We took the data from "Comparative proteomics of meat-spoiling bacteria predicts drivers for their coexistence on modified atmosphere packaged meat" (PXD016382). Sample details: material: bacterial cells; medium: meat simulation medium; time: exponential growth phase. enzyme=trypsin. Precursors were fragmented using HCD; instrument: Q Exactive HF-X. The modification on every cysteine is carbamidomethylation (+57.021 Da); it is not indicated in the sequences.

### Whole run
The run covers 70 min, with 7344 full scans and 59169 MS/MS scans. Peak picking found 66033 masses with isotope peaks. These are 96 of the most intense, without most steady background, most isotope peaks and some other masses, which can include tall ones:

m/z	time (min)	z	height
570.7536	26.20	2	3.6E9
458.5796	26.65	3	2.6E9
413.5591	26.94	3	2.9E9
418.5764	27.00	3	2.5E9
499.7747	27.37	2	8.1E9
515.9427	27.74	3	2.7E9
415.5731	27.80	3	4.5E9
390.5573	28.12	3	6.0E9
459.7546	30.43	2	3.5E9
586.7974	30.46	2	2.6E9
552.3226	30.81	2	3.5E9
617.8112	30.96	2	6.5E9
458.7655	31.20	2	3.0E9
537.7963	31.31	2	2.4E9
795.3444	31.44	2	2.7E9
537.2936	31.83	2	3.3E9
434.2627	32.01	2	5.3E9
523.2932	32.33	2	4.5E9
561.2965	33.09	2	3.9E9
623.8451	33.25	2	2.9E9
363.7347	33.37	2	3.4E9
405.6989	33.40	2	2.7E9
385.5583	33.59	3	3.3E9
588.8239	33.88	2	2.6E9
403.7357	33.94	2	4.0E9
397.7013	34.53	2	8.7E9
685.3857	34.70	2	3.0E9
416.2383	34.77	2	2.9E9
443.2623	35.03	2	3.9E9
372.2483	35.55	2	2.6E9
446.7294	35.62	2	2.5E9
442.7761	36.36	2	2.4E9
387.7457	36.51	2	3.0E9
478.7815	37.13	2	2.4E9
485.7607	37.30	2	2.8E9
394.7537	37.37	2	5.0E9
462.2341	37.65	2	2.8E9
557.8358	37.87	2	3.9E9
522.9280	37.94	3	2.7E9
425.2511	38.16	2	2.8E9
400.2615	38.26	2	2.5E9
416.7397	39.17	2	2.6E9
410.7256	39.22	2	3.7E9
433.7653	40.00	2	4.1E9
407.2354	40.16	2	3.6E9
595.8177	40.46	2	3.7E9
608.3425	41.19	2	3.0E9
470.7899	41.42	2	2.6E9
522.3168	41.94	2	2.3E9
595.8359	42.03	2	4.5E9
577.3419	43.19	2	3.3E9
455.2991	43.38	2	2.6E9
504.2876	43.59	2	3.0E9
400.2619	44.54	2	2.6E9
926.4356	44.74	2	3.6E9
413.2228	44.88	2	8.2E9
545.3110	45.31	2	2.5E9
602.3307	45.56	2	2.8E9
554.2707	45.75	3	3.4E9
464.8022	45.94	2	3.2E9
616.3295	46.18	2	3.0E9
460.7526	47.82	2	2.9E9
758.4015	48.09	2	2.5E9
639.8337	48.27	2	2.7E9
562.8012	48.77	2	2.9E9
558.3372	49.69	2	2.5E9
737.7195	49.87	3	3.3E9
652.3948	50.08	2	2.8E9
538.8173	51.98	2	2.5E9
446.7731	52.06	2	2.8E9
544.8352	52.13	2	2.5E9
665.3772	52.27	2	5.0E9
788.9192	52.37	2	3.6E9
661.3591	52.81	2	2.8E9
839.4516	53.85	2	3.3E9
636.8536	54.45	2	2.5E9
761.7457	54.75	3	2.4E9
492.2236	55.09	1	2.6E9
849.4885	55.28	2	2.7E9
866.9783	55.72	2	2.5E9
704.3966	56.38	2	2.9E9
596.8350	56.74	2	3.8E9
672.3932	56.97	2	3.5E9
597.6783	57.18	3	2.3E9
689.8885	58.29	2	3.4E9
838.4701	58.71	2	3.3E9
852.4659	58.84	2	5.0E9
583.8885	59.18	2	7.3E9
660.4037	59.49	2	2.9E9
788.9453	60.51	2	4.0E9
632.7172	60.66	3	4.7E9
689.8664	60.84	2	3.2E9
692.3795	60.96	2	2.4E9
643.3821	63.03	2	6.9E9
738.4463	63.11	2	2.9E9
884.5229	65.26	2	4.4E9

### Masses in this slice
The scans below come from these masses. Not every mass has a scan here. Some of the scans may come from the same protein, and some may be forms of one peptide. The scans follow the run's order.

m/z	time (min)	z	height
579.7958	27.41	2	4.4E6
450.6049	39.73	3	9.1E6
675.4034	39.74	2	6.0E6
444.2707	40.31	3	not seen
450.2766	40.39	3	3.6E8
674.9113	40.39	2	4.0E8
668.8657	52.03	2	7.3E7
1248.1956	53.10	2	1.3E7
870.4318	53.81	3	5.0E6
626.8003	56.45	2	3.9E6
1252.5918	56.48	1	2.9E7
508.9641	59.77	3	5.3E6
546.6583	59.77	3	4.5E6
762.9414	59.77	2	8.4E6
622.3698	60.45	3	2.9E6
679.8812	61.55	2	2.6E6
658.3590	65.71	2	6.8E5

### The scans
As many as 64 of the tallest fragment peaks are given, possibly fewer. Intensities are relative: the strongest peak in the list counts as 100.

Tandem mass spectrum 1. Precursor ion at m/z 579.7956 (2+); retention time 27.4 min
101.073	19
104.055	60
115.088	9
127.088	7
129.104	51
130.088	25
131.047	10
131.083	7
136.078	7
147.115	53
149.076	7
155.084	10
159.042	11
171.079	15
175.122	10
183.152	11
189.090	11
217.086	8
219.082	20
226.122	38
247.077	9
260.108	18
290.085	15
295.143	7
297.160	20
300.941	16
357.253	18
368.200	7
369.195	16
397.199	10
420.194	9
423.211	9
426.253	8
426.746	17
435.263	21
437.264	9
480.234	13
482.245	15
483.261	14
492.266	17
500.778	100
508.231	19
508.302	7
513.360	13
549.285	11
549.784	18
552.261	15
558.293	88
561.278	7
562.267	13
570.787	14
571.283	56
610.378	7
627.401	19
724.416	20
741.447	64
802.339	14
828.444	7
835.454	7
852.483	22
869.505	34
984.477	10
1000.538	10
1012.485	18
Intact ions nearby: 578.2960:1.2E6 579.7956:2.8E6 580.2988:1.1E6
Identified fragments: 147.12 is y1 +K | 357.25 is y3 +PI | 513.36 is y4 +R | 627.40 is y5 +N | 741.45 is y6 +N | 869.51 is y7 +Q | 435.26 is y7^2 | 1000.54 is y8 +M | 500.78 is y8^2 | 159.04 is b1 +[Carbamyl]-D | 290.09 is b2 +M | 802.34 is b6 | 1012.49 is b8 +PI | 129.10 is y1-H2O | 130.09 is y1-NH3 | 610.38 is y5-NH3 | 724.42 is y6-NH3 | 852.48 is y7-NH3 | 426.75 is y7-NH3^2 | 492.27 is y8-NH3^2 | 131.05 is a1 | 984.48 is a8 | 570.79 is precursor-H2O^2 | 571.28 is precursor-NH3^2 | 260.11 is int. MQ | 101.07 is imm(Q) | 104.06 is imm(M)
Hits:
* [Carbamyl]-DMQNNRPIK: fairly confident, 85%

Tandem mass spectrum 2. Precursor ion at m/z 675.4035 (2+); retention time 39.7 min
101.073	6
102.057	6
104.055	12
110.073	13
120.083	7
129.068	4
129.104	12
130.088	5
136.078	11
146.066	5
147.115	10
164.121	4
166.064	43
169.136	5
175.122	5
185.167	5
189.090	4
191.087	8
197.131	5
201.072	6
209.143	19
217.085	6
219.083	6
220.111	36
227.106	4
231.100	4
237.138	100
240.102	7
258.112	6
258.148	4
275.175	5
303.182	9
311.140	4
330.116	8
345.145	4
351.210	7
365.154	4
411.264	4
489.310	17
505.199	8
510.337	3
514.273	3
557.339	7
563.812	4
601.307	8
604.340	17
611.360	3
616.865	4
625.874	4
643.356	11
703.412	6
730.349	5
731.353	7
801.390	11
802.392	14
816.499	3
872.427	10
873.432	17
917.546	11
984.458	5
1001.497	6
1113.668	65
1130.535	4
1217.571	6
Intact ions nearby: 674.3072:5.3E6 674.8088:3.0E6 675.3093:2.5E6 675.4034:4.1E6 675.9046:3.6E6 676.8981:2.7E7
Identified fragments: 147.12 is y1 +K | 275.18 is y2 +Q | 489.31 is y4 +TL | 604.34 is y5 +N[Deamidated] | 703.41 is y6 +V | 816.50 is y7 +L | 917.55 is y8 +T | 1113.67 is y10 +PV | 557.34 is y10^2 | 625.87 is y11^2 +H | 237.14 is b2 +VH | 129.10 is y1-H2O | 130.09 is y1-NH3 | 258.15 is y2-NH3 | 616.87 is y11-H2O^2 | 209.14 is a2 | 169.14 is int. PV-CO | 189.09 is int. N[Deamidated]T-CO | 197.13 is int. PV | 217.09 is int. N[Deamidated]T | 411.26 is int. PVTL | 510.34 is int. PVTLV | 101.07 is imm(Q) | 110.07 is imm(H)
Hits:
* VHPVTLVN[Deamidated]TLQK: confident, 99%

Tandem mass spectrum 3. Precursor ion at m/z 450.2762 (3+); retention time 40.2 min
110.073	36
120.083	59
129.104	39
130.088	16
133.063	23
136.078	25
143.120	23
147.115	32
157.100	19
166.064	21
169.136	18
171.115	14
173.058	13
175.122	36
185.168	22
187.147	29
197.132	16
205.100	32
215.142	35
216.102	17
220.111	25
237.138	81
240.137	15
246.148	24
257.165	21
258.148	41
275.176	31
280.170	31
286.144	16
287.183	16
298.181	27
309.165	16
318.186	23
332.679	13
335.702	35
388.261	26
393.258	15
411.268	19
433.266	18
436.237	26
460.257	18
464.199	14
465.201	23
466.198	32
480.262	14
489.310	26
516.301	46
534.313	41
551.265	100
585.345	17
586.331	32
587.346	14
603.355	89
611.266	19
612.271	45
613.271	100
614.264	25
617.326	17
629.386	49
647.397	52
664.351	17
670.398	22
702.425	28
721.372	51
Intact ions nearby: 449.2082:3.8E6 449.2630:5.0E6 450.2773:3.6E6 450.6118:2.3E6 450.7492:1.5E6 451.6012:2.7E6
Against scan 2, this peptide measures about 0.99 Da lighter. The peaks in common include scan 2's b2, y1, y2 and y4. Moved by the same mass: scan 2's y5 to 603.36, y6 to 702.43.
Identified fragments: 147.12 is y1 +K | 275.18 is y2 +Q | 388.26 is y3 +L | 489.31 is y4 +T | 603.36 is y5 +N | 702.43 is y6 +V | 237.14 is b2 +VH | 433.27 is b4 +PV | 534.31 is b5 +T | 647.40 is b6 +L | 129.10 is y1-H2O | 130.09 is y1-NH3 | 257.17 is y2-H2O | 258.15 is y2-NH3 | 585.35 is y5-H2O | 586.33 is y5-NH3 | 516.30 is b5-H2O | 629.39 is b6-H2O | 280.17 is int. PVT-H2O | 298.18 is int. PVT | 411.27 is int. PVTL | 110.07 is imm(H)
Hits:
* VHPVTLVNTLQK: confident, 99%

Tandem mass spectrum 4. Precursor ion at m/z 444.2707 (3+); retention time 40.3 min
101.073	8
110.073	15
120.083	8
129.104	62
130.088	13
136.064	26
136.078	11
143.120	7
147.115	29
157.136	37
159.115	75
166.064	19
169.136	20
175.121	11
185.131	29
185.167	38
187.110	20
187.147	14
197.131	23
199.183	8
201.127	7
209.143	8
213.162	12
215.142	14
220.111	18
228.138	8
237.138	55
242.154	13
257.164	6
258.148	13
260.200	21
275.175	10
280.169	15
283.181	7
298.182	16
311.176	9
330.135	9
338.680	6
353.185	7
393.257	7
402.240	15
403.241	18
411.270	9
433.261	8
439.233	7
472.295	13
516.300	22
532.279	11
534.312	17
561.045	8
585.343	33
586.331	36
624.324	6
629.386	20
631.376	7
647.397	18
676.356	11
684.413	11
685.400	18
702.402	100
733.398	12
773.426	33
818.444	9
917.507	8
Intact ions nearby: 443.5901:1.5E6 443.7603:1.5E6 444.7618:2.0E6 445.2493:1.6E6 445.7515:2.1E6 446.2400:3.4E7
Relative to scan 3, this peptide measures about 18.02 Da lighter. Shared peaks include that scan's b2, b4, b5, b6, y1 and y2. Shifted by that mass: scan 3's y5 to 585.34, y6 to 684.41.
Identified fragments: 147.12 is y1 +K | 275.18 is y2 +Q | 585.34 is y5 +NT[Dehydrated]L | 684.41 is y6 +V | 237.14 is b2 +VH | 433.26 is b4 +PV | 534.31 is b5 +T | 647.40 is b6 +L | 129.10 is y1-H2O | 130.09 is y1-NH3 | 257.16 is y2-H2O | 258.15 is y2-NH3 | 516.30 is b5-H2O | 629.39 is b6-H2O | 209.14 is a2 | 280.17 is int. PVT-H2O | 298.18 is int. PVT | 311.18 is int. NT[Dehydrated]L | 439.23 is int. NT[Dehydrated]LQ | 101.07 is imm(Q) | 110.07 is imm(H)
Hits:
* VHPVTLVNT[Dehydrated]LQK: fairly confident, 85%

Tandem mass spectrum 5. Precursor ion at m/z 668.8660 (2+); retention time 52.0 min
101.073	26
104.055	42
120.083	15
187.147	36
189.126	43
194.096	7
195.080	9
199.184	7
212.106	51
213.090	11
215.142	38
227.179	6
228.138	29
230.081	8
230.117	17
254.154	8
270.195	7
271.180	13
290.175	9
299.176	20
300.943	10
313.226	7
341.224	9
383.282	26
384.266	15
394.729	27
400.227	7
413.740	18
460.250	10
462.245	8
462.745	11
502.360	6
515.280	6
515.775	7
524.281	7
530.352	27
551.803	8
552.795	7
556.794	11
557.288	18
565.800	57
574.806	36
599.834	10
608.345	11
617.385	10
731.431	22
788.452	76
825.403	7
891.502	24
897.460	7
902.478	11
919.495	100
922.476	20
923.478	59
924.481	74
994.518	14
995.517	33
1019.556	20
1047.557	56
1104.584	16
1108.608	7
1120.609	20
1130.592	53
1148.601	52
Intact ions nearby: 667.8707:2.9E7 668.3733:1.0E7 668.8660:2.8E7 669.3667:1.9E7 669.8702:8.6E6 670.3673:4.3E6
Identified fragments: 189.13 is y2 +LG | 290.18 is y3 +T | 270.20 is b2 +RL | 383.28 is b3 +L | 530.35 is b4 +F | 617.39 is b5 +S | 731.43 is b6 +N | 788.45 is b7 +G | 394.73 is b7^2 | 919.50 is b8 +M | 460.25 is b8^2 | 1047.56 is b9 +Q | 524.28 is b9^2 | 1148.60 is b10 +T | 574.81 is b10^2 | 400.23 is y4-H2O | 515.28 is b9-H2O^2 | 1130.59 is b10-H2O | 565.80 is b10-H2O^2 | 502.36 is a4 | 891.50 is a8 | 1019.56 is a9 | 1120.61 is a10 | 187.15 is int. TL-CO | 199.18 is int. LL-CO | 212.11 is int. QT-H2O | 215.14 is int. TL | 227.18 is int. LL | 230.12 is int. QT | 462.25 is int. LFSN | 101.07 is imm(Q) | 104.06 is imm(M) | 120.08 is imm(F)
Hits:
* RLLFSNGMQTLG: confident, 99%

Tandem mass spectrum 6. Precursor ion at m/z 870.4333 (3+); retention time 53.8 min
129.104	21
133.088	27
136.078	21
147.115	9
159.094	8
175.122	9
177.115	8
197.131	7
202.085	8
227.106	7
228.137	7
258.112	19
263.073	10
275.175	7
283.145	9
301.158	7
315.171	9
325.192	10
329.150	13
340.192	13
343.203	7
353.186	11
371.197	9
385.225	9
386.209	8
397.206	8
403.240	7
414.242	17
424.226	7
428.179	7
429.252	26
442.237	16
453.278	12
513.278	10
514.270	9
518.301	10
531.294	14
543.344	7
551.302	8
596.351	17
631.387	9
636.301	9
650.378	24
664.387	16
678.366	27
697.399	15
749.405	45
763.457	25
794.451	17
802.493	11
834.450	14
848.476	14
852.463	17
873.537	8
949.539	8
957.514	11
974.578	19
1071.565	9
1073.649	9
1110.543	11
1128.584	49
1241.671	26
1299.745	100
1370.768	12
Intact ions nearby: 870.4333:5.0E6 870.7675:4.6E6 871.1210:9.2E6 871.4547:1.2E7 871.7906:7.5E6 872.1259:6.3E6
Identified fragments: 147.12 is y1 +K | 275.18 is y2 +Q | 403.24 is y3 +Q | 531.29 is y4 +Q | 678.37 is y5 +F | 749.41 is y6 +A | 848.48 is y7 +V | 1110.54 is y9 +DM[Oxidation] | 202.09 is b2 +SN | 315.17 is b3 +L | 414.24 is b4 +V | 551.30 is b5 +H | 664.39 is b6 +L | 763.46 is b7 +V | 949.54 is b8 +W | 129.10 is y1-H2O | 385.23 is y3-H2O | 386.21 is y3-NH3 | 514.27 is y4-NH3 | 136.08 is imm(Y) | 159.09 is imm(W)
Hits:
* SNLVHLVWNDGTYDM[Oxidation]VAFQQQK: confident, 99%
Likely interfering peptide: DGKPVVTPSQDM[Oxidation]VLGNYYLTLER [z=3] - 175.12 is y1 | 518.30 is y4 | 596.35 is b6 | 631.39 is y5 | 697.40 is b7 | 794.45 is b8 | 957.51 is y7 | 1071.57 is y8 | 1128.58 is y9 | 1241.67 is y10

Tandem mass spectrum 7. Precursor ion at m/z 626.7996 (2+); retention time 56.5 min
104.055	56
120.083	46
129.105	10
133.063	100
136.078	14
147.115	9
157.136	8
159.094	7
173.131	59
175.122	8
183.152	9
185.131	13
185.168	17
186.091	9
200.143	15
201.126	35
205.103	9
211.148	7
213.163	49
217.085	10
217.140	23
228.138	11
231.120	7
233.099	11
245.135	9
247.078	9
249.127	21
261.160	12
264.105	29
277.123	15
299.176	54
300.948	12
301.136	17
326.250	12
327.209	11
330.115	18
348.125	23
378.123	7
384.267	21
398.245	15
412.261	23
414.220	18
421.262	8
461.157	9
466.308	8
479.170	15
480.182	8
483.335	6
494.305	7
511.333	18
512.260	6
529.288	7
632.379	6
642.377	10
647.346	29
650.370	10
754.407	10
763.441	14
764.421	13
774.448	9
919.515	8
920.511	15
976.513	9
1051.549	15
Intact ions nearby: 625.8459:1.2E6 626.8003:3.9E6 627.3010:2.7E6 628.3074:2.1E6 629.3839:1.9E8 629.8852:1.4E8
Identified fragments: 133.06 is y1 +N | 264.11 is y2 +M | 480.18 is y4 +DT | 185.13 is b2 +LA | 299.18 is b3 +N | 412.26 is b4 +I | 511.33 is b5 +V | 642.38 is b6 +M | 247.08 is y2-NH3 | 348.13 is y3-NH3 | 494.31 is b5-NH3 | 157.14 is a2 | 384.27 is a4 | 483.34 is a5 | 327.21 is int. NIV | 378.12 is int. MMD | 398.25 is int. ANIV | 479.17 is int. MMDT | 104.06 is imm(M)
Hits:
* LANIVMMDTMN: confident, 99%

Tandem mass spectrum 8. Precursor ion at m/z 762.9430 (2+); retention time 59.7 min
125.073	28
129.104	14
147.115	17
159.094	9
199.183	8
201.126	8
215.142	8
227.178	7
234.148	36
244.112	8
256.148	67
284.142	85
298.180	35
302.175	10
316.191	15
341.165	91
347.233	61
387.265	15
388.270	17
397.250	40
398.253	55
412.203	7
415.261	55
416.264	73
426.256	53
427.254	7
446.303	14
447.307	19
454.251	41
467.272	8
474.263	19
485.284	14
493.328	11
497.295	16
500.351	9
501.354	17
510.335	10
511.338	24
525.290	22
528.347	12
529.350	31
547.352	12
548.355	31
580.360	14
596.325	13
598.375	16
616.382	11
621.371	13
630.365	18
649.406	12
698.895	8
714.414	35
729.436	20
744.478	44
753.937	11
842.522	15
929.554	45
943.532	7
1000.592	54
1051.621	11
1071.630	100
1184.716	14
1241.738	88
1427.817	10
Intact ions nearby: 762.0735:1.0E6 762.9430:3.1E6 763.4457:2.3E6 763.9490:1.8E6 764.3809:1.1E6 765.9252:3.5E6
Identified fragments: 147.12 is y1 +K | 474.26 is y4 +PTE | 630.37 is y5 +R | 729.44 is y6 +V | 842.52 is y7 +L | 929.55 is y8 +S | 1000.59 is y9 +A | 1071.63 is y10 +A | 1184.72 is y11 +I | 1241.74 is y12 +G | 621.37 is y12^2 | 1427.82 is y13 +W | 714.41 is y13^2 | 284.14 is b2 +PW | 341.17 is b3 +G | 454.25 is b4 +I | 525.29 is b5 +A | 596.33 is b6 +A | 1051.62 is b10 | 129.10 is y1-H2O | 256.15 is a2 | 426.26 is a4 | 497.30 is a5 | 753.94 is precursor-H2O^2 | 201.13 is int. SL | 244.11 is int. WG | 159.09 is imm(W)
Hits:
* PWGIAASLVRPTEK: confident, 99%

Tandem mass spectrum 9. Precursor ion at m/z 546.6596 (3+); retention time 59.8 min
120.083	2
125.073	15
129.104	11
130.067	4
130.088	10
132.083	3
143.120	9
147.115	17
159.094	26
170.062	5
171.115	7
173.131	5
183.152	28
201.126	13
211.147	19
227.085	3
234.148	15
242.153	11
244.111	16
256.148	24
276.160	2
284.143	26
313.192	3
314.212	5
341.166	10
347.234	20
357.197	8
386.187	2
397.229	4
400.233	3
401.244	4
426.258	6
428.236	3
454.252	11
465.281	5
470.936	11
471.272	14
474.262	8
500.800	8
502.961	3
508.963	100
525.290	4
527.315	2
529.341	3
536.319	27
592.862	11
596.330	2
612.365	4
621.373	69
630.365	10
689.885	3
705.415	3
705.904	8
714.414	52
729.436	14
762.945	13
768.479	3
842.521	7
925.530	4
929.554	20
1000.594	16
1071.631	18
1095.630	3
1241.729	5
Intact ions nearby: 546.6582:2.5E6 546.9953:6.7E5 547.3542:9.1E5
Compared with scan 8, this peptide measures about 113.09 Da heavier. The two peak together, so the shorter may have broken off the longer in the ion source. Shared peaks include that scan's y6, y7, y8, y9, y10, y12, y12^2 and y13^2. Shifted by that mass: that scan's b2 to 397.23 (b3 here), b3 to 454.25 (b4 here).
Identified fragments: 147.12 is y1 +K | 276.16 is y2 +E | 474.26 is y4 +PT | 630.37 is y5 +R | 729.44 is y6 +V | 842.52 is y7 +L | 929.55 is y8 +S | 465.28 is y8^2 | 1000.59 is y9 +A | 500.80 is y9^2 | 1071.63 is y10 +A | 536.32 is y10^2 | 592.86 is y11^2 +I | 1241.73 is y12 +G | 621.37 is y12^2 | 714.41 is y13^2 +W | 762.95 is y14^2 +P | 508.96 is y14^3 | 211.15 is b2 +LP | 397.23 is b3 +W | 454.25 is b4 +G | 129.10 is y1-H2O | 130.09 is y1-NH3 | 527.32 is y10-H2O^2 | 612.37 is y12-H2O^2 | 705.42 is y13-H2O^2 | 705.90 is y13-NH3^2 | 183.15 is a2 | 426.26 is a4 | 143.12 is int. GI-CO | 171.12 is int. GI | 173.13 is int. SL-CO | 201.13 is int. SL | 242.15 is int. GIA | 244.11 is int. WG | 256.15 is int. PW-CO | 284.14 is int. PW | 313.19 is int. GIAA | 341.17 is int. PWG | 357.20 is int. WGI | 428.24 is int. WGIA | 525.29 is int. PWGIA | 596.33 is int. PWGIAA | 159.09 is imm(W)
Hits:
* LPWGIAASLVRPTEK: confident, 99%

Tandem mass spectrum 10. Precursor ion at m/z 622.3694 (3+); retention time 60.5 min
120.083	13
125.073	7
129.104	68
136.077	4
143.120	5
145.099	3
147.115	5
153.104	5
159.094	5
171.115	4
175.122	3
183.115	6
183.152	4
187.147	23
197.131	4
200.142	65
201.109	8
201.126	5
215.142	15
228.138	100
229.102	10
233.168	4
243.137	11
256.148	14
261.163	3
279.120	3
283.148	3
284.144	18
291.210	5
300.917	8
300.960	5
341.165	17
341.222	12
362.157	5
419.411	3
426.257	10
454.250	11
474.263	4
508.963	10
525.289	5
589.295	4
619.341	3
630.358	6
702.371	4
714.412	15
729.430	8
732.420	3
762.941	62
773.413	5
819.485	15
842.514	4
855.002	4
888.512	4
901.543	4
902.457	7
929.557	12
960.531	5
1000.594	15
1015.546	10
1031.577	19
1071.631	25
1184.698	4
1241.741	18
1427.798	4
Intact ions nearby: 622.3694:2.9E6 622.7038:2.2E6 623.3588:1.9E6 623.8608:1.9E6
Against scan 9, this peptide measures about 227.13 Da heavier. Recurring here: scan 9's y6, y7, y8, y9, y10, y12, y13^2 and y14^2.
Identified fragments: 147.12 is y1 +K | 474.26 is y4 +PTE | 729.43 is y6 +VR | 842.51 is y7 +L | 929.56 is y8 +S | 1000.59 is y9 +A | 1071.63 is y10 +A | 1241.74 is y12 +GI | 714.41 is y13^2 +W | 762.94 is y14^2 +P | 819.49 is y15^2 +L | 855.00 is y16^2 +A | 228.14 is b3 +GVA | 341.22 is b4 +L | 129.10 is a2 | 200.14 is a3 | 143.12 is int. VA-CO | 171.12 is int. VA | 183.12 is int. SL-H2O | 201.13 is int. SL | 256.15 is int. PW-CO | 284.14 is int. PW | 341.17 is int. PWG | 454.25 is int. LPWG | 525.29 is int. PWGIA | 159.09 is imm(W)
Hits:
* GVALPWGIAASLVRPTEK: confident, 99%

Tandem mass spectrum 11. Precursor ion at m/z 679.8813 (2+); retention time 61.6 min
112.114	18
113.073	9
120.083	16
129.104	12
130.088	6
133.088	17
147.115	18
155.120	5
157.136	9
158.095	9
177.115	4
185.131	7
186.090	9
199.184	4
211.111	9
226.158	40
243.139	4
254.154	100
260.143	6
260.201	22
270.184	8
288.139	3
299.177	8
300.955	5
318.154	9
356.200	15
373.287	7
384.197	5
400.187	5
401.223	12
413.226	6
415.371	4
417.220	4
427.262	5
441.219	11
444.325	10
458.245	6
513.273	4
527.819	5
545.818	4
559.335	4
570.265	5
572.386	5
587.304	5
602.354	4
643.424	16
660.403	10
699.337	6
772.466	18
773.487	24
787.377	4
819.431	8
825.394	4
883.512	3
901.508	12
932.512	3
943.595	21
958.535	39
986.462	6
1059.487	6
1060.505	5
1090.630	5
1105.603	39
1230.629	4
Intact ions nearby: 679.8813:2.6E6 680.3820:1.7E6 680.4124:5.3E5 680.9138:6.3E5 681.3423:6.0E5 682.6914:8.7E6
Identified fragments: 147.12 is y1 +K | 260.20 is y2 +L | 373.29 is y3 +I | 444.33 is y4 +A | 572.39 is y5 +Q | 643.42 is y6 +A | 772.47 is y7 +E | 901.51 is y8 +E | 958.54 is y9 +G | 1105.60 is y10 +F | 254.15 is b2 +[Delta:H(2)C(2)]-LN | 401.22 is b3 +F | 458.25 is b4 +G | 787.38 is b7 +EEA | 986.46 is b9 +QA | 129.10 is y1-H2O | 130.09 is y1-NH3 | 883.51 is y8-H2O | 384.20 is b3-NH3 | 441.22 is b4-NH3 | 570.27 is b5-NH3 | 112.11 is a1 | 226.16 is a2 | 157.14 is int. AI-CO | 185.13 is int. AI | 400.19 is int. EAQA | 120.08 is imm(F)
Hits:
* [Delta:H(2)C(2)]-LNFGEEAQAILK: tentative, 55%

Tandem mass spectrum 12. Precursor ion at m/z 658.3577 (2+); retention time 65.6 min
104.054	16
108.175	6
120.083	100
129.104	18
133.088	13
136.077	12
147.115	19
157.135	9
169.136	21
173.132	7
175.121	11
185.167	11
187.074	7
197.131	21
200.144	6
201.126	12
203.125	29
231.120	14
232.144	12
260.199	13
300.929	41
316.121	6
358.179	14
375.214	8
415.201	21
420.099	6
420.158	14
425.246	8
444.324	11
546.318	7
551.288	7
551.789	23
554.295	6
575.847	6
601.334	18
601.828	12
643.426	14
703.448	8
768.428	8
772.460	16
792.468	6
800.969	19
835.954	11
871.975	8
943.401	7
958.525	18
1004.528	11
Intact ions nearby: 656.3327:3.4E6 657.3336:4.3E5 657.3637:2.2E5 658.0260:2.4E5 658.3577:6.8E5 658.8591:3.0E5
Identified fragments: 147.12 is y1 +K | 260.20 is y2 +L | 444.32 is y4 +AI | 643.43 is y6 +AQ | 772.46 is y7 +E | 958.53 is y9 +GE | 358.18 is b3 +LN[Ammonia-loss]F | 415.20 is b4 +G | 943.40 is b9 | 129.10 is y1-H2O | 120.08 is imm(F)
Hits:
* LN[Ammonia-loss]FGEEAQAILK: leaning, 70%

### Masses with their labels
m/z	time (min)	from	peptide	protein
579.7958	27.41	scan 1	[Carbamyl]-DMQNNRPIK	Acetolactate synthase AlsS (A0A1D2LI52)
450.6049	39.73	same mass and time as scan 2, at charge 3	VHPVTLVN[Deamidated]TLQK	Acetolactate synthase AlsS (A0A1D2LI52)
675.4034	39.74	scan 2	VHPVTLVN[Deamidated]TLQK	Acetolactate synthase AlsS (A0A1D2LI52)
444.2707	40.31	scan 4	VHPVTLVNT[Dehydrated]LQK	Acetolactate synthase AlsS (A0A1D2LI52)
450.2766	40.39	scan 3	VHPVTLVNTLQK	Acetolactate synthase AlsS (A0A1D2LI52)
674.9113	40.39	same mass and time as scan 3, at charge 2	VHPVTLVNTLQK	Acetolactate synthase AlsS (A0A1D2LI52)
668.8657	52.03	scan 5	RLLFSNGMQTLG	Acetolactate synthase AlsS (A0A1D2LI52)
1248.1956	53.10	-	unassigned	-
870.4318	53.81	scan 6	SNLVHLVWNDGTYDM[Oxidation]VAFQQQK	Acetolactate synthase AlsS (A0A1D2LI52)
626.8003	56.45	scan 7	LANIVMMDTMN	Acetolactate synthase AlsS (A0A1D2LI52)
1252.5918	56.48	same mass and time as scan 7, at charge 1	LANIVMMDTMN	Acetolactate synthase AlsS (A0A1D2LI52)
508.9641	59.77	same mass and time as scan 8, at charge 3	PWGIAASLVRPTEK	Acetolactate synthase AlsS (A0A1D2LI52)
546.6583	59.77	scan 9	LPWGIAASLVRPTEK	Acetolactate synthase AlsS (A0A1D2LI52)
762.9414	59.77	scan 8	PWGIAASLVRPTEK	Acetolactate synthase AlsS (A0A1D2LI52)
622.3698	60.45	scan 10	GVALPWGIAASLVRPTEK	Acetolactate synthase AlsS (A0A1D2LI52)
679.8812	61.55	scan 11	[Delta:H(2)C(2)]-LNFGEEAQAILK (uncertain)	Acetolactate synthase AlsS (A0A1D2LI52), if the peptide is right
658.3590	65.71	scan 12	LN[Ammonia-loss]FGEEAQAILK (uncertain)	Acetolactate synthase AlsS (A0A1D2LI52), if the peptide is right

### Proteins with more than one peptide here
- Scans 1, 2, 3, 4, 5, 6, 7, 8, 9 and 10: 8 peptides of Acetolactate synthase AlsS (CNY62_11360, A0A1D2LI52). These scans cover residues 356-364, 374-385, 415-443, 468-489 and 552-562 of its 562 residues. Scans 11 and 12 may belong here too.